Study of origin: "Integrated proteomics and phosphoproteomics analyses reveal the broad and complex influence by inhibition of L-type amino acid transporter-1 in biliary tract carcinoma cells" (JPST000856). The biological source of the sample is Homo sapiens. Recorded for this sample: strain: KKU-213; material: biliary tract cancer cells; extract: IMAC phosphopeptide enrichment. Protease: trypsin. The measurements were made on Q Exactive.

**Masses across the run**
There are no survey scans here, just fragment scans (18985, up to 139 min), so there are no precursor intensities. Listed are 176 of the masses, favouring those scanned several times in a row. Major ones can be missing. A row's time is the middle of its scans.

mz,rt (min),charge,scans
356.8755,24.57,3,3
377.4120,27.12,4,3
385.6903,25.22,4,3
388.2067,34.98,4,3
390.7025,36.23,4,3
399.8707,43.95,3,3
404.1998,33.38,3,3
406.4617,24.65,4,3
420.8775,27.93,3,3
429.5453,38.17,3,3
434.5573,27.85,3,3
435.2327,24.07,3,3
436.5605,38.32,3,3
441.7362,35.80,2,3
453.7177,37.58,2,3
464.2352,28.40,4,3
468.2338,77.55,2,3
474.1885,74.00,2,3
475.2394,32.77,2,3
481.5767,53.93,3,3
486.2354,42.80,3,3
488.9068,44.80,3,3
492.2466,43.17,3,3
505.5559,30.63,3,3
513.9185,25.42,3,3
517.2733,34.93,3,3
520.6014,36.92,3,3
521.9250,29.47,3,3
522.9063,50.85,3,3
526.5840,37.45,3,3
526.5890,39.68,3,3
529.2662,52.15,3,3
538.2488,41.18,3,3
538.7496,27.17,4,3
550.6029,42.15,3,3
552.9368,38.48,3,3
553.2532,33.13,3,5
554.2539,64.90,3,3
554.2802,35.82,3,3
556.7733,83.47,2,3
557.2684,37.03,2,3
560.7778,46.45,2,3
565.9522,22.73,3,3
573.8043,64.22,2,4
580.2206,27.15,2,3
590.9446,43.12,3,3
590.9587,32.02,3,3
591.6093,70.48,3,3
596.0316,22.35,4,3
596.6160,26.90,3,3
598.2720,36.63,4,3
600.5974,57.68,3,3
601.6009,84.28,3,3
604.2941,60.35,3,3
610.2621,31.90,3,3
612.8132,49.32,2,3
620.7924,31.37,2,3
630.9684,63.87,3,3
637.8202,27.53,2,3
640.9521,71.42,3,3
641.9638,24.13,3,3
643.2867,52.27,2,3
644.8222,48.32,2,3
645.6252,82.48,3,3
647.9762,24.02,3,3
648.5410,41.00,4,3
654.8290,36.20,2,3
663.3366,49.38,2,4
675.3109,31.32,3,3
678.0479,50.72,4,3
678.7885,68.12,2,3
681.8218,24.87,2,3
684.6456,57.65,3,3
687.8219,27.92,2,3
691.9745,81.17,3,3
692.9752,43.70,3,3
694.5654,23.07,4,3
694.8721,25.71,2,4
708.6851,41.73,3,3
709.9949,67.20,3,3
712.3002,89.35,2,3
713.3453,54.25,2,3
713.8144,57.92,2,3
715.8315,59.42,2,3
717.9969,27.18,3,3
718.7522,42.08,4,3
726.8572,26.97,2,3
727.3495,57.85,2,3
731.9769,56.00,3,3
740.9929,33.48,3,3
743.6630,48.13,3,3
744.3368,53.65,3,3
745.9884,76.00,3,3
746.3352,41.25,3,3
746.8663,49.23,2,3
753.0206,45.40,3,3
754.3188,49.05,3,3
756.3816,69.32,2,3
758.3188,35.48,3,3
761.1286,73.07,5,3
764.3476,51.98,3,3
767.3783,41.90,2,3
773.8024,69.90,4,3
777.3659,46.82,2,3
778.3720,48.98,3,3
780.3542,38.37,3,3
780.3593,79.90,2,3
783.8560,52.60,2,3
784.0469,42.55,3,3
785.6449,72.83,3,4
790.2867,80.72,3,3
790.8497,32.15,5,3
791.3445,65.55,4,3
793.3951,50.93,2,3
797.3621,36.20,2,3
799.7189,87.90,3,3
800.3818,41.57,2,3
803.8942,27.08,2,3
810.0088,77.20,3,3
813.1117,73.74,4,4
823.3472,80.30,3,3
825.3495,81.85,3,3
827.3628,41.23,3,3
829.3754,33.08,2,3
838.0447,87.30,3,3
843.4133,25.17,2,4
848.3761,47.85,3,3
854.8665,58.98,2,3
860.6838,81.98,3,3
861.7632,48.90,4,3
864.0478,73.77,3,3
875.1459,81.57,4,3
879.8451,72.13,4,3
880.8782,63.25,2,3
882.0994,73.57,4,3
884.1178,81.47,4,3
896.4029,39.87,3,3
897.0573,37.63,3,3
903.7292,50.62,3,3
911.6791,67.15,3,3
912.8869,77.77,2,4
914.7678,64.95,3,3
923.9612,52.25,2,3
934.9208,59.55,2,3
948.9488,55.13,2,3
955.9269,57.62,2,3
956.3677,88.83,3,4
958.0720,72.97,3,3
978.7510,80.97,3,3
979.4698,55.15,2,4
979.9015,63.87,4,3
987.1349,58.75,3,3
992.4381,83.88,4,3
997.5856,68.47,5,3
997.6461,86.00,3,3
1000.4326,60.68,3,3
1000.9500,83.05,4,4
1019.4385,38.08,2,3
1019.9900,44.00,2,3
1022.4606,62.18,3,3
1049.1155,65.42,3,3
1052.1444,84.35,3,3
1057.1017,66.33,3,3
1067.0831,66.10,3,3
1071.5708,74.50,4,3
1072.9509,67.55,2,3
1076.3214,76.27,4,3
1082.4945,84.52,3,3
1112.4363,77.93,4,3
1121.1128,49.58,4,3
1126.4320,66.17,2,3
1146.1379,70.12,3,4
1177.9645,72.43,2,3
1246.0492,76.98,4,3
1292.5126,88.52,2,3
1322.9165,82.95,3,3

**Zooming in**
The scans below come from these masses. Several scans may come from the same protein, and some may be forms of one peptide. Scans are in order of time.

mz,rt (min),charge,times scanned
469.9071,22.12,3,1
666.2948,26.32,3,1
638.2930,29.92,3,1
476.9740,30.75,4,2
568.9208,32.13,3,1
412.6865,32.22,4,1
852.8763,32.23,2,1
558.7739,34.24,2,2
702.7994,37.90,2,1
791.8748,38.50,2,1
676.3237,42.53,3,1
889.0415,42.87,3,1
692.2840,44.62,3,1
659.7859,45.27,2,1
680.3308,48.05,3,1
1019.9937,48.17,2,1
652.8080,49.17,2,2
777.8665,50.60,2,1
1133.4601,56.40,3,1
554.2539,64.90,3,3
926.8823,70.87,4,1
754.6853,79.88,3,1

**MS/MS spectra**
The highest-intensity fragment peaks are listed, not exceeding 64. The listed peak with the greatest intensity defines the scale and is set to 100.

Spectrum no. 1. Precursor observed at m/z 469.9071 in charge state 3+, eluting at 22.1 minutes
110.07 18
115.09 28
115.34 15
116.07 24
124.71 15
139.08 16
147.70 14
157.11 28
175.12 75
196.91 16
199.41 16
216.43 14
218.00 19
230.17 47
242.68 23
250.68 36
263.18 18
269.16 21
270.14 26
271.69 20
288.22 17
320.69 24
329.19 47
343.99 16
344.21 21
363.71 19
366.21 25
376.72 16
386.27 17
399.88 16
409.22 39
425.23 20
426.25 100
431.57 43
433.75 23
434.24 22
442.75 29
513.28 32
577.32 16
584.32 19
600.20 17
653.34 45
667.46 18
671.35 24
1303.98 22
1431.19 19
Putative peptide: [+229.1629]-RRDS[+79.9663]ASPPGR
ID confidence: confident, 99%
From: Conserved oligomeric Golgi complex subunit 5 (COG5, Q9UP83)
What each peak is: 426.25 (y4); 175.12 (y1); 230.17 (tag ion); 329.19 (y3); 653.34 (y7-H3PO4); 409.22 (y4-NH3); 513.28 (y5); 442.75 (b6-H3PO4^2); 157.11 (y1-H2O); 320.69 (b3-NH3^2); 271.69 (b2^2); 363.71 (b4-H3PO4^2); 584.32 (y6); 263.18 (b2-NH3^2); 386.27 (b1)

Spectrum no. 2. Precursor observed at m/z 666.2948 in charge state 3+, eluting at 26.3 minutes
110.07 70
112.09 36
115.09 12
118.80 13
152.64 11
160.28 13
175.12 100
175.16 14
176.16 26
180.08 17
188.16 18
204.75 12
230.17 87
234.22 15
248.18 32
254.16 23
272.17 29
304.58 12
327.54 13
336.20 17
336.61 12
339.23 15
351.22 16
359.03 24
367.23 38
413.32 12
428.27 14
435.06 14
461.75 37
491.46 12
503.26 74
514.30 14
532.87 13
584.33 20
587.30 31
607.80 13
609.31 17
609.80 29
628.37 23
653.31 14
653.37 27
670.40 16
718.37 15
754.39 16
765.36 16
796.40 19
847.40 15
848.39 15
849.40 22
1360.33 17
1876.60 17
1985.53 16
Putative peptide: [+229.1629]-HFRHDT[+79.9663]PDSS[+79.9663]PRR
ID confidence: fairly confident, 85%
Other possibilities: [+229.1629]-HFRHDT[+79.9663]PDS[+79.9663]SPRR (doubtful, 15%)
From: BUD13 homolog (BUD13, Q9BRD0)
What each peak is (first sequence): 175.12 (y1); 230.17 (tag ion); 503.26 (b6-H3PO4^2); 110.07 (imm. H); 367.23 (b1); 461.75 (b5^2); 112.09 (imm. R-NH3); 653.37 (b3-NH3); 584.33 (y5-H3PO4); 796.40 (y7-H3PO4); 609.31 (b8-H3PO4^2); 670.40 (b3); 339.23 (a1); 428.27 (y3); 514.30 (b2)

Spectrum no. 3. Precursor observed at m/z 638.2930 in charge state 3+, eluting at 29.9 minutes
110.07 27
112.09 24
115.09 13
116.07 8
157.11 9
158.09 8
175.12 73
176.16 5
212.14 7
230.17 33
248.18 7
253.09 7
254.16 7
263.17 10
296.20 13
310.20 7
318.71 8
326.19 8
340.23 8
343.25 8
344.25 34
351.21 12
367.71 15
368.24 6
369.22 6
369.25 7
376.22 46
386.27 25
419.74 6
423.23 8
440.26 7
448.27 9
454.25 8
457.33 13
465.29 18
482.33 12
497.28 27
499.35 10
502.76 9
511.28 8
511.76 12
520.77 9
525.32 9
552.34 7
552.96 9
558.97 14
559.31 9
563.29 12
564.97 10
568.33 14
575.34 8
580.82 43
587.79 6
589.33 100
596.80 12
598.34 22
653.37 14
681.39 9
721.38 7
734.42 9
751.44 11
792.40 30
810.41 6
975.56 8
Putative peptide: [+229.1629]-IRHDSS[+79.9663]DTS[+79.9663]PPRR
ID confidence: leaning, 70%
Other possibilities: [+229.1629]-IRHDSS[+79.9663]DT[+79.9663]SPPRR (doubtful, 15%); [+229.1629]-IRHDSSDT[+79.9663]S[+79.9663]PPRR (doubtful, 5%)
From: BUD13 homolog (BUD13, Q9BRD0)
What each peak is (first sequence): 175.12 (y1); 376.22 (b4^2); 230.17 (tag ion); 110.07 (imm. H); 112.09 (imm. R-NH3); 367.71 (b4-NH3^2); 511.76 (b7-H3PO4^2); 351.21 (int PPR); 482.33 (b2-NH3); 751.44 (b4); 499.35 (b2); 263.17 (y4^2); 525.32 (y4); 157.11 (y1-H2O); 734.42 (b4-NH3); 318.71 (b3^2); 343.25 (b1); 158.09 (y1-NH3); 454.25 (b6-H3PO4^2); 310.20 (b3-NH3^2); 419.74 (b5^2); 810.41 (y7-H3PO4)

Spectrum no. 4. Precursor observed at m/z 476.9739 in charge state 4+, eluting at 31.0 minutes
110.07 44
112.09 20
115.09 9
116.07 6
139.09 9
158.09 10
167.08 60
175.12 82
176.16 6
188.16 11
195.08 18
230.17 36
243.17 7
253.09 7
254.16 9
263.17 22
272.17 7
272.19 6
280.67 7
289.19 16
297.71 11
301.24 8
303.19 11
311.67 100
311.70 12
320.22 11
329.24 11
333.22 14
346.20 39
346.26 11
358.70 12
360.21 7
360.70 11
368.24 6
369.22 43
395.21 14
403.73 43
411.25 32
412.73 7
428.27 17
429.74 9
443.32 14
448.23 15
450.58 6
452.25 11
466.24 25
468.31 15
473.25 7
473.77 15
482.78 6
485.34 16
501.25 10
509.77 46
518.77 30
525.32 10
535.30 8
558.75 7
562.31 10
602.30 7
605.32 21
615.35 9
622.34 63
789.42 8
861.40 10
Putative peptide: [+229.1629]-VRHDS[+79.9663]PDPS[+79.9663]PPRR
ID confidence: confident, 99%
From: BUD13 homolog (BUD13, Q9BRD0)
What each peak is: 175.12 (y1); 509.77 (b7-H3PO4^2); 110.07 (imm. H); 369.22 (b4^2); 403.73 (b5-H3PO4^2); 346.20 (y6-H3PO4^2); 230.17 (tag ion); 411.25 (y3-NH3); 263.17 (y4^2); 112.09 (imm. R-NH3); 428.27 (y3); 485.34 (b2); 468.31 (b2-NH3); 311.70 (b3^2); 360.70 (b4-NH3^2); 452.25 (b6-H3PO4^2); 329.24 (b1); 303.19 (b3-NH3^2); 158.09 (y1-NH3); 525.32 (y4); 254.16 (int PR); 301.24 (a1); 253.09 (int HD); 243.17 (b2^2); 558.75 (b7^2); 360.21 (b4-H2O^2)

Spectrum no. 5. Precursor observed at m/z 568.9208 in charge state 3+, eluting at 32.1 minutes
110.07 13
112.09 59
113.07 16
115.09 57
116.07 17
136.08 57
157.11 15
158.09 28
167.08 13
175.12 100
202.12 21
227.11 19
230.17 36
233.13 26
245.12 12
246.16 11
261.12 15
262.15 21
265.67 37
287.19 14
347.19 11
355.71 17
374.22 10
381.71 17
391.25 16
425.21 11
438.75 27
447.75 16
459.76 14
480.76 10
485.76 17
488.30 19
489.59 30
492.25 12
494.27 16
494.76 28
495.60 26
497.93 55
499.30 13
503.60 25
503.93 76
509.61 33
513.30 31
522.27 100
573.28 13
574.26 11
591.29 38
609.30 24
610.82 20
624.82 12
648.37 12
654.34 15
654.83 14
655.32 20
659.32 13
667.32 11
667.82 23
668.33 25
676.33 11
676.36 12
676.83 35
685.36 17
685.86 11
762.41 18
Putative peptide: [+229.1629]-GSRYS[+79.9663]RS[+79.9663]PYSR
ID confidence: confident, 98%
From: Serine/arginine-rich splicing factor 8 (SRSF8, Q9BRL6)
What each peak is: 175.12 (y1); 522.27 (y4); 112.09 (imm. R-NH3); 136.08 (imm. Y); 591.29 (y5-H3PO4); 265.67 (b3^2); 230.17 (tag ion); 513.30 (b3-NH3); 158.09 (y1-NH3); 262.15 (y2); 762.41 (b5-H3PO4); 381.71 (b5-H3PO4^2); 157.11 (y1-H2O); 459.76 (b6-H3PO4^2); 287.19 (b1); 245.12 (y2-NH3); 676.36 (b4-NH3); 425.21 (y3); 347.19 (b4^2); 374.22 (b2)

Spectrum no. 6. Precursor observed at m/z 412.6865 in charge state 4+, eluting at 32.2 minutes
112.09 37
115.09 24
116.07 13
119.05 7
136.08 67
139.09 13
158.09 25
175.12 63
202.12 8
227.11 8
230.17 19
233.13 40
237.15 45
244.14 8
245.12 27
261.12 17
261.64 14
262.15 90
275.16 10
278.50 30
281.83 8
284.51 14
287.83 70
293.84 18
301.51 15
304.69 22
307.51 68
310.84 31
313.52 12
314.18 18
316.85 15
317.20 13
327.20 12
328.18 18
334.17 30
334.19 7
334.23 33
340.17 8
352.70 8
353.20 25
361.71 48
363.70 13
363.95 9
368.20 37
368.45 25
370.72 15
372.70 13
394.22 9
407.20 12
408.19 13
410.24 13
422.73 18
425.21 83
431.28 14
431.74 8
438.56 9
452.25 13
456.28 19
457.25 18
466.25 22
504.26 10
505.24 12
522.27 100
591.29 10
Compared with scan 5, the neutral mass is about 57.02 Da lighter. Shared peaks include scan 5's y1, y2, y3 and y4. Moved by the same mass, divided by the ion's charge: scan 5's b2 to 317.20 (b1 here), b3^2 to 237.15 (b2^2 here).
Putative peptide: [+229.1629]-SRYS[+79.9663]RS[+79.9663]PYSR
ID confidence: leaning, 75%
Other possibilities: [+229.1629]-SRY[+79.9663]SRS[+79.9663]PYSR (doubtful, 20%)
From: Serine/arginine-rich splicing factor 8 (SRSF8, Q9BRL6)
What each peak is (first sequence): 522.27 (y4); 262.15 (y2); 425.21 (y3); 136.08 (imm. Y); 175.12 (y1); 237.15 (b2^2); 233.13 (int PY-CO); 112.09 (imm. R-NH3); 245.12 (y2-NH3); 353.20 (b4-H3PO4^2); 158.09 (y1-NH3); 456.28 (b2-NH3); 230.17 (tag ion); 261.12 (int PY); 261.64 (y4^2); 408.19 (precursor-H2O^4); 317.20 (b1); 407.20 (y3-H2O); 505.24 (y4-NH3); 504.26 (y4-H2O); 591.29 (y5-H3PO4); 244.14 (y2-H2O)

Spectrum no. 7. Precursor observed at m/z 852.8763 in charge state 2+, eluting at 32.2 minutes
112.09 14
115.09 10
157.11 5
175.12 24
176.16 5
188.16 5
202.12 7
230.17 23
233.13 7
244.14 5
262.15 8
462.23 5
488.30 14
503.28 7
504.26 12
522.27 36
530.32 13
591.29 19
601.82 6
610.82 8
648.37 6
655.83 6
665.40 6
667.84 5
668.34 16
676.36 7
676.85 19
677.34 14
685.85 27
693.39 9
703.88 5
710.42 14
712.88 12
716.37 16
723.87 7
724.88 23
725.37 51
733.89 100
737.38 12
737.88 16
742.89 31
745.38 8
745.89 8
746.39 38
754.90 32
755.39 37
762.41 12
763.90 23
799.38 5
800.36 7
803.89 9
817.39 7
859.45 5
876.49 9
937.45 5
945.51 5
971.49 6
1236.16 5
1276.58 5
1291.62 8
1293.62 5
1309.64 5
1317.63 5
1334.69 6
The same neutral mass as scan 5, at another charge and at about the same time. Recurring here: scan 5's y1, y2 and y4.
Putative peptide: [+229.1629]-GSRYS[+79.9663]RS[+79.9663]PYSR
ID confidence: fairly confident, 95%
From: Serine/arginine-rich splicing factor 8 (SRSF8, Q9BRL6)
What each peak is: 522.27 (y4); 175.12 (y1); 230.17 (tag ion); 591.29 (y5-H3PO4); 112.09 (imm. R-NH3); 530.32 (b3); 762.41 (b5-H3PO4); 504.26 (y4-H2O); 693.39 (b4); 803.89 (precursor-H3PO4^2); 262.15 (y2); 676.36 (b4-NH3); 665.40 (a4); 157.11 (y1-H2O); 244.14 (y2-H2O)

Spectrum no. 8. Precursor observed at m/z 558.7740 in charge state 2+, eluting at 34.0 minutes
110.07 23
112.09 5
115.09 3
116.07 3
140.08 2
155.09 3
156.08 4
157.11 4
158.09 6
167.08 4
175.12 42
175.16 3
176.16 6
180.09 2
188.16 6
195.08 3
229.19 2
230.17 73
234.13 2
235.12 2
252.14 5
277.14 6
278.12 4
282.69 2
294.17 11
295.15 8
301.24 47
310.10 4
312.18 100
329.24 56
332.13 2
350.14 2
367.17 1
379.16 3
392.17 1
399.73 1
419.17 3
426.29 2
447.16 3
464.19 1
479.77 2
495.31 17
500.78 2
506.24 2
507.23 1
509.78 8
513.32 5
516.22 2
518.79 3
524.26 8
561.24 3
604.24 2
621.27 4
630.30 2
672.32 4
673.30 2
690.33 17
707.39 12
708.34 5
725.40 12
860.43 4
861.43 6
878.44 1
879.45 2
Putative peptide: [+229.1629]-VPS[+79.9663]PDHR
ID confidence: confident, 99%
From: Pre-mRNA-splicing factor 38A (PRPF38A, Q8NAV1)
What each peak is: 312.18 (y2); 230.17 (tag ion); 329.24 (b1); 301.24 (a1); 175.12 (y1); 110.07 (imm. H); 495.31 (b3-H3PO4); 707.39 (b5-H3PO4); 294.17 (y2-H2O); 524.26 (y4); 509.78 (precursor-H3PO4^2); 295.15 (y2-NH3); 158.09 (y1-NH3); 112.09 (imm. R-NH3); 157.11 (y1-H2O); 506.24 (y4-H2O); 426.29 (b2); 350.14 (int PDH); 507.23 (y4-NH3)

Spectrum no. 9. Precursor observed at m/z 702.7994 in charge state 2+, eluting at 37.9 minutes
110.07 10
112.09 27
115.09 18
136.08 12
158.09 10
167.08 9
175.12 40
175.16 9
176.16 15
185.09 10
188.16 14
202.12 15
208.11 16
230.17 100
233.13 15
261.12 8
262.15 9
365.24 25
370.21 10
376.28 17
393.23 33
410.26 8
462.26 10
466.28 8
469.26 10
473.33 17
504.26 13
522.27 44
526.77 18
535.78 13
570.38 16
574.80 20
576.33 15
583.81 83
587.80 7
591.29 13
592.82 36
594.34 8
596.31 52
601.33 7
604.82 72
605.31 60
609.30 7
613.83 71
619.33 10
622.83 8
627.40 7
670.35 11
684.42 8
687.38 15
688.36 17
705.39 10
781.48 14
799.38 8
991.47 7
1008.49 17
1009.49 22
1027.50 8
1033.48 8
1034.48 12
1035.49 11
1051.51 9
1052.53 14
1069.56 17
Compared with scan 7, the neutral mass is about 300.15 Da lighter. Recurring here: scan 7's y1, y2 and y4. Moved by the same mass: scan 7's b4 to 393.23 (b1 here).
Putative peptide: [+229.1629]-YS[+79.9663]RS[+79.9663]PYSR
ID confidence: fairly confident, 85%
Other possibilities: [+229.1629]-YS[+79.9663]RSPYS[+79.9663]R (doubtful, 5%)
From: Serine/arginine-rich splicing factor 8 (SRSF8, Q9BRL6)
What each peak is (first sequence): 230.17 (tag ion); 522.27 (y4); 175.12 (y1); 393.23 (b1); 112.09 (imm. R-NH3); 365.24 (a1); 591.29 (y5-H3PO4); 504.26 (y4-H2O); 136.08 (imm. Y); 462.26 (b2-H3PO4); 158.09 (y1-NH3); 262.15 (y2)

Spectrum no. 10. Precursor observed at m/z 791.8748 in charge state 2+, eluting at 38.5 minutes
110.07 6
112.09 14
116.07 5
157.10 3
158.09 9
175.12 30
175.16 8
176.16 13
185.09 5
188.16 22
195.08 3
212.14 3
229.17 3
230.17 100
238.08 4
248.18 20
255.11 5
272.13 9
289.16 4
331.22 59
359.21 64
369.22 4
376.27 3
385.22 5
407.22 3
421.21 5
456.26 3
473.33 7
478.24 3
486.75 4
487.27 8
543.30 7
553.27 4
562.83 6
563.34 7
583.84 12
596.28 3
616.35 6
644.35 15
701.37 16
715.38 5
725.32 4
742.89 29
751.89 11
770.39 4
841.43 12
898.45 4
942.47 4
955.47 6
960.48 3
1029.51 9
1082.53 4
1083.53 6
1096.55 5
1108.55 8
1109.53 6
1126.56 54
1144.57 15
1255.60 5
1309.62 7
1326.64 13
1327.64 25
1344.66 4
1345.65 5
Putative peptide: [+229.1629]-EPSTAS[+79.9663]GGGQLNR
ID confidence: confident, 98%
From: RAB11-binding protein RELCH (RELCH, Q9P260)
What each peak is: 230.17 (tag ion); 359.21 (b1); 331.22 (a1); 1126.56 (y12-H3PO4); 175.12 (y1); 742.89 (precursor-H3PO4^2); 701.37 (y7); 644.35 (b4); 112.09 (imm. R-NH3); 841.43 (b7-H3PO4); 1029.51 (y11-H3PO4); 158.09 (y1-NH3); 272.13 (y2-NH3); 543.30 (b3); 955.47 (b9-H3PO4); 616.35 (a4); 1083.53 (b10-H3PO4); 185.09 (int PS); 715.38 (b5); 385.22 (y3-NH3); 421.21 (y9-H3PO4^2); 770.39 (y8-H3PO4); 942.47 (y10-H3PO4); 289.16 (y2); 898.45 (b8-H3PO4); 157.10 (int PS-CO); 456.26 (b2)

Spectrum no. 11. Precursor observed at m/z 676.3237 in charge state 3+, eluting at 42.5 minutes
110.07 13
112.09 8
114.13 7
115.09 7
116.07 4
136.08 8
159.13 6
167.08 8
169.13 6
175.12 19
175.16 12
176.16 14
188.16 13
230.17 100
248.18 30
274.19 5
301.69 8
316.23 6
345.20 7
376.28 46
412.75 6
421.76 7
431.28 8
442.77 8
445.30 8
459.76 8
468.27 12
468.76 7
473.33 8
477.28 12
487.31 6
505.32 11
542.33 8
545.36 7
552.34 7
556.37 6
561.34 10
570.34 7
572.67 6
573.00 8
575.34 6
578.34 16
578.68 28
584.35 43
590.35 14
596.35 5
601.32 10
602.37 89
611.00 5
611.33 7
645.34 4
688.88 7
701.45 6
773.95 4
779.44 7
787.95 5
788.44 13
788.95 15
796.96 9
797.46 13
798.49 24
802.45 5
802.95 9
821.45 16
Putative peptide: [+229.1629]-S[+79.9663]RSVS[+79.9663]RS[+79.9663]PVPEK[+229.1629]
ID confidence: tentative, 50%
Other possibilities: [+229.1629]-SRS[+79.9663]VS[+79.9663]RS[+79.9663]PVPEK[+229.1629] (doubtful, 35%)
From: Serine/arginine-rich splicing factor 5 (SRSF5, Q13243)
What each peak is (first sequence): 230.17 (tag ion); 602.37 (y3); 376.28 (y1); 798.49 (y5); 505.32 (y2); 112.09 (imm. R-NH3); 301.69 (y3^2); 542.33 (b3-H3PO4); 487.31 (y2-H2O); 701.45 (y4); 645.34 (y9-H3PO4^2)

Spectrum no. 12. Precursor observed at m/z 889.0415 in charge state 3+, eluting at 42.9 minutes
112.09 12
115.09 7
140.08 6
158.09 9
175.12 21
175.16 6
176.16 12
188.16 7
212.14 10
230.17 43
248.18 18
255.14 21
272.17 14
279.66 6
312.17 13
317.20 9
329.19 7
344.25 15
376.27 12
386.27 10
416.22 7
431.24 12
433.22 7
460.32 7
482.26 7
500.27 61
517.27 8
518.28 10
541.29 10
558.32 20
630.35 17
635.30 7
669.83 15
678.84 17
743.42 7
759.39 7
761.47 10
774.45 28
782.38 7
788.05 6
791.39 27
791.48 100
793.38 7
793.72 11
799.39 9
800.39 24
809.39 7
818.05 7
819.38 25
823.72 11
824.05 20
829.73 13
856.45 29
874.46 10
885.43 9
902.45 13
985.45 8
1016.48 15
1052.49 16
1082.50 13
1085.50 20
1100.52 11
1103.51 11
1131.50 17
Putative peptide: [+229.1629]-RGDSQEC[+57.0215]S[+79.9663]PRS[+79.9663]C[+57.0215]PELTSGPR
ID confidence: fairly confident, 95%
From: Chromatin assembly factor 1 subunit A (CHAF1A, Q13111)
What each peak is: 230.17 (tag ion); 856.45 (y8); 175.12 (y1); 255.14 (y2-NH3); 1085.50 (y10-H3PO4); 558.32 (b3); 630.35 (y6); 1131.50 (b8-H3PO4); 669.83 (y12-H3PO4^2); 1016.48 (y9); 272.17 (y2); 312.17 (y3-NH3); 902.45 (b6); 112.09 (imm. R-NH3); 386.27 (b1); 874.46 (a6); 541.29 (b3-NH3); 885.43 (b6-NH3); 158.09 (y1-NH3); 517.27 (y5); 759.39 (y7); 329.19 (y3); 416.22 (y4); 279.66 (b3^2)

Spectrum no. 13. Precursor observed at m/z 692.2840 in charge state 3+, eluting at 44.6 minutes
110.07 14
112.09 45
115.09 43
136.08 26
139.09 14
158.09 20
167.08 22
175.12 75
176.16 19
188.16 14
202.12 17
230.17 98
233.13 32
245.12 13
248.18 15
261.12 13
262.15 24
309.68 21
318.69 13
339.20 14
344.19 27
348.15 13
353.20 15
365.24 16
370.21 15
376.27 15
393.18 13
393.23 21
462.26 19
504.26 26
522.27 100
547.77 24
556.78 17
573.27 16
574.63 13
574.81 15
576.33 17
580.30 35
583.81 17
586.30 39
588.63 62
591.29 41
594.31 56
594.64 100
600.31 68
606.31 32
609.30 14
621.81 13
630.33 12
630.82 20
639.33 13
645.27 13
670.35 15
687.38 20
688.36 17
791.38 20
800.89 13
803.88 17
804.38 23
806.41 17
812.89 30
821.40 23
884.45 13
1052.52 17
Compared with scan 9, the neutral mass is about 670.25 Da heavier. Recurring here: scan 9's b1, y1, y2 and y4.
Putative peptide: [+229.1629]-YS[+79.9663]RS[+79.9663]PYSRS[+79.9663]PYSR
ID confidence: leaning, 70%
Other possibilities: [+229.1629]-YS[+79.9663]RS[+79.9663]PYS[+79.9663]RSPYSR (doubtful, 15%); another sequence or form (doubtful, 15%)
From: Serine/arginine-rich splicing factor 8 (SRSF8, Q9BRL6)
What each peak is (first sequence): 522.27 (y4); 230.17 (tag ion); 175.12 (y1); 112.09 (imm. R-NH3); 591.29 (y5-H3PO4); 504.26 (y4-H2O); 136.08 (imm. Y); 547.77 (y9-H3PO4^2); 262.15 (y2); 393.23 (b1); 309.68 (b3-H3PO4^2); 158.09 (y1-NH3); 462.26 (b2-H3PO4); 365.24 (a1); 393.18 (b4-H3PO4^2); 348.15 (int PYS); 245.12 (y2-NH3)

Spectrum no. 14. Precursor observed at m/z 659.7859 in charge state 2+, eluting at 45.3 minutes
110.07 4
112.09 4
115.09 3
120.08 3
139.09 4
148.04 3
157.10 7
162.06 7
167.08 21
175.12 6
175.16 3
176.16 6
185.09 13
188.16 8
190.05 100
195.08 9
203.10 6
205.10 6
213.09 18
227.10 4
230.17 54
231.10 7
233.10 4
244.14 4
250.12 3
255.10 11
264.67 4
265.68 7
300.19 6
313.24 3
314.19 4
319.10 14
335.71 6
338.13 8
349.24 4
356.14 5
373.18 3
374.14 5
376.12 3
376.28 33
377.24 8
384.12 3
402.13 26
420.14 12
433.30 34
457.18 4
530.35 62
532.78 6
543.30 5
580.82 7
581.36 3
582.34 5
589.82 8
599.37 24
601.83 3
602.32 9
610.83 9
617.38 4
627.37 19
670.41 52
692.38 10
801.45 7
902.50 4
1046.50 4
Putative peptide: [+42.0106]-M[+15.9949]ETMAS[+79.9663]PGK[+229.1629]
ID confidence: confident, 99%
From: Importin subunit alpha-7 (KPNA6, O60684)
What each peak is: 190.05 (b1); 530.35 (y3); 230.17 (tag ion); 670.41 (y5-H3PO4); 433.30 (y2); 376.28 (y1); 402.13 (b3-H2O); 599.37 (y4-H3PO4); 213.09 (int ET-H2O); 319.10 (b2); 420.14 (b3); 255.10 (b2-CH4SO); 231.10 (int ET); 162.06 (a1); 801.45 (y6-H3PO4); 203.10 (int ET-CO); 205.10 (int TM-CO); 300.19 (y4-H3PO4^2); 335.71 (y5-H3PO4^2); 356.14 (b3-CH4SO); 902.50 (y7-H3PO4); 233.10 (int TM)

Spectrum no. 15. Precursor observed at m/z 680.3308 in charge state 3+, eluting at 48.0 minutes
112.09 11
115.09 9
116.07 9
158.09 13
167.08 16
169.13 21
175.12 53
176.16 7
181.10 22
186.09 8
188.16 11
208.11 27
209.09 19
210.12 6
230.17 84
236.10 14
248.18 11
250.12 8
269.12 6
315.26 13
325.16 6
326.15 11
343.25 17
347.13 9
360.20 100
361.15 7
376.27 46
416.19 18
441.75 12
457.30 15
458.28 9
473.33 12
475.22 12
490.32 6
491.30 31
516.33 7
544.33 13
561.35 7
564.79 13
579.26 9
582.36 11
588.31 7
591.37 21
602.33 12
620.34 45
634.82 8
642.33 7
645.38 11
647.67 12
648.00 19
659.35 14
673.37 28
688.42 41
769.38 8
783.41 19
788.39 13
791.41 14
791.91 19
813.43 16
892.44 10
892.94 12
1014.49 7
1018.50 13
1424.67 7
Putative peptide: [+229.1629]-LNSEASPS[+79.9663]REAIN[+0.9840]GQR
ID confidence: leaning, 65%
Other possibilities: another sequence or form (doubtful, 35%)
From: Chromatin assembly factor 1 subunit A (CHAF1A, Q13111), if the peptide is right
What each peak is: 360.20 (y3); 230.17 (tag ion); 175.12 (y1); 673.37 (b4); 648.00 (precursor-H3PO4^3 iso1); 791.91 (b13-H3PO4^2 iso1); 343.25 (b1); 813.43 (b6-H2O); 457.30 (b2); 659.35 (y6); 791.41 (b13-H3PO4^2); 158.09 (y1-NH3); 788.39 (y7); 315.26 (a1); 544.33 (b3); 475.22 (y4); 647.67 (precursor-H3PO4^3); 645.38 (a4); 112.09 (imm. R-NH3); 634.82 (y12-H3PO4^2); 516.33 (a3); 588.31 (y5)

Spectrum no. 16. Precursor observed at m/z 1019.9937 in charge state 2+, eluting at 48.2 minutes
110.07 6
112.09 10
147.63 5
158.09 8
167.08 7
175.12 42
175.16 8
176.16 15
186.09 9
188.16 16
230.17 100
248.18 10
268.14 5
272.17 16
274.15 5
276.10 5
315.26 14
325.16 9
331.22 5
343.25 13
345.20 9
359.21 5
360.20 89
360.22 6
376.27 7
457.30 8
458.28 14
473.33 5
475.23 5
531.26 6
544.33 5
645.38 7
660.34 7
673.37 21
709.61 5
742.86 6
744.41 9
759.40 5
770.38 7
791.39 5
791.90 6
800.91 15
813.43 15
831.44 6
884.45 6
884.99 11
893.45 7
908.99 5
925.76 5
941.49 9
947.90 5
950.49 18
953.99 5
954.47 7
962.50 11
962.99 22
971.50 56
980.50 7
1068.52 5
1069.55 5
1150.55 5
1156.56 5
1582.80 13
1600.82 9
Putative peptide: [+229.1629]-LNSEASPS[+79.9663]REAIN[+0.9840]GQR
ID confidence: fairly confident, 90%
From: Chromatin assembly factor 1 subunit A (CHAF1A, Q13111)
What each peak is: 230.17 (tag ion); 360.20 (y3); 175.12 (y1); 673.37 (b4); 813.43 (b6-H2O); 315.26 (a1); 343.25 (b1); 112.09 (imm. R-NH3); 744.41 (b5); 457.30 (b2); 158.09 (y1-NH3); 770.38 (y7-H2O); 645.38 (a4); 831.44 (b6); 742.86 (y14-H3PO4^2); 544.33 (b3); 475.23 (y4)

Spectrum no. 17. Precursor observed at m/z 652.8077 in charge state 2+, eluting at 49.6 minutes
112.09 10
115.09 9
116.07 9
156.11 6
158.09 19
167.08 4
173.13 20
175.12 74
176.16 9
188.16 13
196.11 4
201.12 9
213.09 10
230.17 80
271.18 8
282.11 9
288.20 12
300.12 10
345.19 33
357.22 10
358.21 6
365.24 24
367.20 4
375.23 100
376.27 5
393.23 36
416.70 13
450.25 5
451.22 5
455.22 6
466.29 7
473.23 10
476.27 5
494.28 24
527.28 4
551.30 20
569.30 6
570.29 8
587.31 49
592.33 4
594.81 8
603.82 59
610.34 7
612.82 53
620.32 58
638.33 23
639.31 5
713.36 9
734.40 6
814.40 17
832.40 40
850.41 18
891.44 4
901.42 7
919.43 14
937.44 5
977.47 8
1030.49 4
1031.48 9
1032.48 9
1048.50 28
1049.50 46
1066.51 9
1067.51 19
Putative peptide: [+229.1629]-YTGS[+79.9663]PDSLR
ID confidence: confident, 99%
From: Plexin-A4 (PLXNA4, Q9HCM2) (or a close relative)
What each peak is: 375.23 (y3); 230.17 (tag ion); 175.12 (y1); 603.82 (precursor-H3PO4^2); 620.32 (b4-H3PO4); 587.31 (y5); 832.40 (b6-H3PO4); 393.23 (b1); 365.24 (a1); 494.28 (b2); 551.30 (b3); 173.13 (int SL-CO); 158.09 (y1-NH3); 814.40 (y8-H3PO4); 919.43 (b7-H3PO4); 288.20 (y2); 300.12 (int PDS); 213.09 (int PD); 357.22 (y3-H2O); 112.09 (imm. R-NH3); 473.23 (y4-NH3); 201.12 (int SL); 713.36 (y7-H3PO4); 282.11 (int PDS-H2O); 271.18 (y2-NH3); 570.29 (y5-NH3); 466.29 (a2); 358.21 (y3-NH3); 569.30 (y5-H2O); 476.27 (b2-H2O)

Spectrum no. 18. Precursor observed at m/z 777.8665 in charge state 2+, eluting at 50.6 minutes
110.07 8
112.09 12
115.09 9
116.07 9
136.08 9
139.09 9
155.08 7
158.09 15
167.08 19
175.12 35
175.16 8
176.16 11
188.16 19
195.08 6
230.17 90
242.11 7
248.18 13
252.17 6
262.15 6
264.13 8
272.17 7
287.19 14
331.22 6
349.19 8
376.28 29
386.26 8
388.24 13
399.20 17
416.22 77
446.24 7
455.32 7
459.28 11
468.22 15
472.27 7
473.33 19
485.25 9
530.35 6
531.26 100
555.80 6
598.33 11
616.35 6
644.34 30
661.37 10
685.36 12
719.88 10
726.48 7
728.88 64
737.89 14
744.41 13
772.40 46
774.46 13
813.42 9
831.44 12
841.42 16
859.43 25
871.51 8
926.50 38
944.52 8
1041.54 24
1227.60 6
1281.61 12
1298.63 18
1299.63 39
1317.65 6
Putative peptide: [+229.1629]-GEDLQSIS[+79.9663]PGSR
ID confidence: fairly confident, 90%
From: TNF receptor-associated factor 1 (TRAF1, Q13077)
What each peak is: 531.26 (b3); 230.17 (tag ion); 416.22 (y4); 728.88 (precursor-H3PO4^2); 772.40 (b5); 926.50 (y9-H3PO4); 175.12 (y1); 644.34 (b4); 859.43 (b6); 1041.54 (b8-H3PO4); 399.20 (y4-NH3); 841.42 (b6-H2O); 158.09 (y1-NH3); 287.19 (b1); 744.41 (a5); 388.24 (a2); 831.44 (a6); 112.09 (imm. R-NH3); 685.36 (y7-H3PO4); 598.33 (y6-H3PO4); 485.25 (y5-H3PO4); 813.42 (y8-H3PO4); 155.08 (int PG); 242.11 (int PGS); 616.35 (a4); 262.15 (y2)

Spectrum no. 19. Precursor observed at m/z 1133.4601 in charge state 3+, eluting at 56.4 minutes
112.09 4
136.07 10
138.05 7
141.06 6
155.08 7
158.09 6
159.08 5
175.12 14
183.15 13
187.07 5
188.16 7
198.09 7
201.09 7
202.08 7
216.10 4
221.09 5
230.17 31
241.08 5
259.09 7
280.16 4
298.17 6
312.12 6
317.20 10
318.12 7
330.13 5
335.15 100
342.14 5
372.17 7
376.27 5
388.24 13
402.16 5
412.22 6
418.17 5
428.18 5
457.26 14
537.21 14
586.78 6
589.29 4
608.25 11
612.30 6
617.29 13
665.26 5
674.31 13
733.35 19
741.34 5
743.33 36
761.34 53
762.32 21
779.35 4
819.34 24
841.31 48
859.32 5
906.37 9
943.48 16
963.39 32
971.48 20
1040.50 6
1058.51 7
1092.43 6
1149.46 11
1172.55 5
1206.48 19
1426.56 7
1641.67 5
Putative peptide: [+229.1629]-SAS[+79.9663]C[+57.0215]GSPLSGGAEEASGGTGYGGEGSGPGASDC[+57.0215]R
ID confidence: confident, 99%
From: Ral guanine nucleotide dissociation stimulator-like 2 (RGL2, O15211)
What each peak is: 335.15 (y2); 761.34 (b6-H3PO4); 841.31 (b6-H2O); 963.39 (y10); 230.17 (tag ion); 819.34 (y8); 762.32 (y7); 971.48 (b8-H3PO4); 1206.48 (y13); 537.21 (y4); 175.12 (y1); 457.26 (b3-H3PO4); 617.29 (b4-H3PO4); 388.24 (b2); 674.31 (b5-H3PO4); 1149.46 (y12); 608.25 (y5); 136.07 (imm. Y); 317.20 (b1); 906.37 (y9); 1058.51 (b9-H3PO4); 1426.56 (y15); 201.09 (int AE); 155.08 (int GP); 198.09 (int ASG-H2O); 318.12 (y2-NH3); 259.09 (int EE); 202.08 (int SGG); 298.17 (int SPL); 1092.43 (y11); 412.22 (int PLSGG); 158.09 (y1-NH3); 312.12 (int AEE-H2O); 141.06 (int AS-H2O); 187.07 (int GE); 859.32 (b6); 159.08 (int AS); 665.26 (y6); 330.13 (int AEE); 221.09 (int GY); 428.18 (int PGASD); 1172.55 (b11-H3PO4); 241.08 (int EE-H2O); 216.10 (int ASG); 112.09 (imm. R-NH3); 280.16 (int SPL-H2O)

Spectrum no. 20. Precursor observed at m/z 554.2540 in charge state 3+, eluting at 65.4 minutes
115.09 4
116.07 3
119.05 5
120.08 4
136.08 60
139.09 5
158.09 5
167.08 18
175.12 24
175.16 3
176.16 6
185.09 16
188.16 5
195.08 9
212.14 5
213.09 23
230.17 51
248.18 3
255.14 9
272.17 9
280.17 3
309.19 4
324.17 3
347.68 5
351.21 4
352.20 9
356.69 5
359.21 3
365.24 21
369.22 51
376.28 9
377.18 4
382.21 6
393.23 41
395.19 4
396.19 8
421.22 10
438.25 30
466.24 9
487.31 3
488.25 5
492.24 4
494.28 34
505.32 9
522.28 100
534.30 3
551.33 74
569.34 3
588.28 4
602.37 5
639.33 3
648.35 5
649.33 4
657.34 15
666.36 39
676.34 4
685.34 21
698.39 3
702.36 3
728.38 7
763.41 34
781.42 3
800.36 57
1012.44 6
Putative peptide: [+229.1629]-YEYDPDIS[+79.9663]PPR
ID confidence: confident, 99%
From: BUD13 homolog (BUD13, Q9BRD0)
What each peak is: 522.28 (b2); 551.33 (y5-H3PO4); 136.08 (imm. Y); 800.36 (b4); 230.17 (tag ion); 369.22 (y3); 393.23 (b1); 666.36 (y6-H3PO4); 763.41 (y7-H3PO4); 494.28 (a2); 438.25 (y4-H3PO4); 175.12 (y1); 213.09 (int DP); 365.24 (a1); 685.34 (b3); 185.09 (int DP-CO); 657.34 (a3); 352.20 (y3-NH3); 255.14 (y2-NH3); 272.17 (y2); 1012.44 (b6); 382.21 (y7-H3PO4^2); 158.09 (y1-NH3); 351.21 (y3-H2O)

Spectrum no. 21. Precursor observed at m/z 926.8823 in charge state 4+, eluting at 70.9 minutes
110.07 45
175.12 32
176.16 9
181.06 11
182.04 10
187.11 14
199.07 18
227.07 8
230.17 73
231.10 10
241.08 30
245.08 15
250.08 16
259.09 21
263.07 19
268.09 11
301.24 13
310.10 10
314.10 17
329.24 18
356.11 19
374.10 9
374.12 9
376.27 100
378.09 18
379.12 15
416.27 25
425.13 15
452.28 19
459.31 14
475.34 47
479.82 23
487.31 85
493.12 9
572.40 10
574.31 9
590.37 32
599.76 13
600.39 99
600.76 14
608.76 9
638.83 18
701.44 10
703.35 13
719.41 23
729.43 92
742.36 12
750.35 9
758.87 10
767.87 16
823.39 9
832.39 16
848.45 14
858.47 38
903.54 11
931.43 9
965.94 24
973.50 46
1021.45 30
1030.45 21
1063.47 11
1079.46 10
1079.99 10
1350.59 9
Putative peptide: [+229.1629]-VSALEEDM[+15.9949]DDVES[+79.9663]S[+79.9663]EEEEEEDEK[+229.1629]LER
ID confidence: confident, 99%
From: Pre-mRNA-splicing factor 38A (PRPF38A, Q8NAV1)
What each peak is: 600.39 (b4); 729.43 (b5); 487.31 (b3); 230.17 (tag ion); 973.50 (b7); 858.47 (b6); 175.12 (y1); 241.08 (int EE-H2O); 416.27 (b2); 259.09 (int EE); 452.28 (y5^2); 263.07 (int DM[+15.9949]); 356.11 (int EED-H2O); 329.24 (b1); 378.09 (int DM[+15.9949]D); 638.83 (y8^2); 832.39 (y11^2); 767.87 (y10^2); 245.08 (int ED); 459.31 (a3); 301.24 (a1); 703.35 (y9^2); 903.54 (y5); 572.40 (a4); 701.44 (a5); 758.87 (y10-H2O^2); 231.10 (int EE-CO); 493.12 (int DM[+15.9949]DD); 374.12 (int EED); 1350.59 (b10); 823.39 (y11-H2O^2); 931.43 (y13-H3PO4^2); 574.31 (y7^2); 227.07 (int ED-H2O)

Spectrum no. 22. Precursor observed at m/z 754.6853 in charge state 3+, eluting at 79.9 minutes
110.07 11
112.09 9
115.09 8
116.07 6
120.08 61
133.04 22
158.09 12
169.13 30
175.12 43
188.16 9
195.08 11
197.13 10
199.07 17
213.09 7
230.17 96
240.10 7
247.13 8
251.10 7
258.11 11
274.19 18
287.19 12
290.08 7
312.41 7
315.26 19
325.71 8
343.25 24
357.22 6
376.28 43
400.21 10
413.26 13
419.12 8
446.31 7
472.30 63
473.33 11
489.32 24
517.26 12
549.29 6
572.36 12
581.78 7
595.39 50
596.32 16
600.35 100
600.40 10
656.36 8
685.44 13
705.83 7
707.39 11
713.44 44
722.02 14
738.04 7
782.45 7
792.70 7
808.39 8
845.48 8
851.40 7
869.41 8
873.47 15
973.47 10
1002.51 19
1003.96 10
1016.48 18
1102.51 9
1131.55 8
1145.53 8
Putative peptide: [+229.1629]-LEQLC[+57.0215]EEFS[+79.9663]EEERVR
ID confidence: confident, 99%
From: Gametogenetin-binding protein 2 (GGNBP2, Q9H3C7)
What each peak is: 600.35 (b3); 230.17 (tag ion); 472.30 (b2); 120.08 (imm. F); 713.44 (b4); 175.12 (y1); 343.25 (b1); 133.04 (imm. C(cam)); 315.26 (a1); 1002.51 (b6); 274.19 (y2); 873.47 (b5); 722.02 (precursor-H3PO4^3); 413.26 (y3-NH3); 685.44 (a4); 572.36 (a3); 158.09 (y1-NH3); 517.26 (y8-H3PO4^2); 258.11 (int EQ); 400.21 (y6-H2O^2); 112.09 (imm. R-NH3); 845.48 (a5); 1131.55 (b7); 419.12 (int C[+57.0215]EE); 581.78 (y9-H3PO4^2); 240.10 (int EQ-H2O); 290.08 (int C[+57.0215]E)

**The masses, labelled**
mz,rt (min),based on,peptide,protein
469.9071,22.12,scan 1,[+229.1629]-RRDS[+79.9663]ASPPGR,COG5
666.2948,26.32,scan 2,[+229.1629]-HFRHDT[+79.9663]PDSS[+79.9663]PRR (site uncertain),BUD13
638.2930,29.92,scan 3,[+229.1629]-IRHDSS[+79.9663]DTS[+79.9663]PPRR (site uncertain),BUD13
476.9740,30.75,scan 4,[+229.1629]-VRHDS[+79.9663]PDPS[+79.9663]PPRR,BUD13
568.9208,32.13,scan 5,[+229.1629]-GSRYS[+79.9663]RS[+79.9663]PYSR,SRSF8
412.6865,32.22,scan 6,[+229.1629]-SRYS[+79.9663]RS[+79.9663]PYSR (site uncertain),SRSF8
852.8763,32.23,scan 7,[+229.1629]-GSRYS[+79.9663]RS[+79.9663]PYSR,SRSF8
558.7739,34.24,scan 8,[+229.1629]-VPS[+79.9663]PDHR,PRPF38A
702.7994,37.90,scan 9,[+229.1629]-YS[+79.9663]RS[+79.9663]PYSR (site uncertain),SRSF8
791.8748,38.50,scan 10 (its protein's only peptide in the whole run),[+229.1629]-EPSTAS[+79.9663]GGGQLNR,RELCH (rests on one peptide)
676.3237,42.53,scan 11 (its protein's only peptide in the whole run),[+229.1629]-S[+79.9663]RSVS[+79.9663]RS[+79.9663]PVPEK[+229.1629] (site uncertain),SRSF5 (rests on one peptide)
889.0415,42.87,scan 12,[+229.1629]-RGDSQEC[+57.0215]S[+79.9663]PRS[+79.9663]C[+57.0215]PELTSGPR,CHAF1A
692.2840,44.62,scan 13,[+229.1629]-YS[+79.9663]RS[+79.9663]PYSRS[+79.9663]PYSR (site uncertain),SRSF8
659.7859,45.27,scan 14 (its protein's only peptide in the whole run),[+42.0106]-M[+15.9949]ETMAS[+79.9663]PGK[+229.1629],KPNA6 (rests on one peptide)
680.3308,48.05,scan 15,[+229.1629]-LNSEASPS[+79.9663]REAIN[+0.9840]GQR (uncertain),"CHAF1A, if the peptide is right"
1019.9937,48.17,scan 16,[+229.1629]-LNSEASPS[+79.9663]REAIN[+0.9840]GQR,CHAF1A
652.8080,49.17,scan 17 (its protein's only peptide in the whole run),[+229.1629]-YTGS[+79.9663]PDSLR,PLXNA4 (or a close relative) (rests on one peptide)
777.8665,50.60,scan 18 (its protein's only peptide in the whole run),[+229.1629]-GEDLQSIS[+79.9663]PGSR,TRAF1 (rests on one peptide)
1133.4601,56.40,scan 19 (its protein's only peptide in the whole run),[+229.1629]-SAS[+79.9663]C[+57.0215]GSPLSGGAEEASGGTGYGGEGSGPGASDC[+57.0215]R,RGL2 (rests on one peptide)
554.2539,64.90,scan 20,[+229.1629]-YEYDPDIS[+79.9663]PPR,BUD13
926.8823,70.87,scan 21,[+229.1629]-VSALEEDM[+15.9949]DDVES[+79.9663]S[+79.9663]EEEEEEDEK[+229.1629]LER,PRPF38A
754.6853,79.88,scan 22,[+229.1629]-LEQLC[+57.0215]EEFS[+79.9663]EEERVR,GGNBP2

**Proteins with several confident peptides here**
- Scans 2, 3, 4 and 20: 4 peptides of BUD13 homolog (BUD13, Q9BRD0). These scans cover residues 118-130, 180-192, 218-230 and 318-328 of its 619 residues.
- Scans 5, 6, 7, 9 and 13: 4 peptides of Serine/arginine-rich splicing factor 8 (SRSF8, Q9BRL6). These scans cover residues 152-167 of its 282 residues.
- Scans 8 and 21: 2 peptides of Pre-mRNA-splicing factor 38A (PRPF38A, Q8NAV1). These scans cover residues 181-213 of its 312 residues.
- Scans 12 and 16: 2 peptides of Chromatin assembly factor 1 subunit A (CHAF1A, Q13111). These scans cover residues 136-151 and 196-215 of its 956 residues. Scan 15 may belong here too.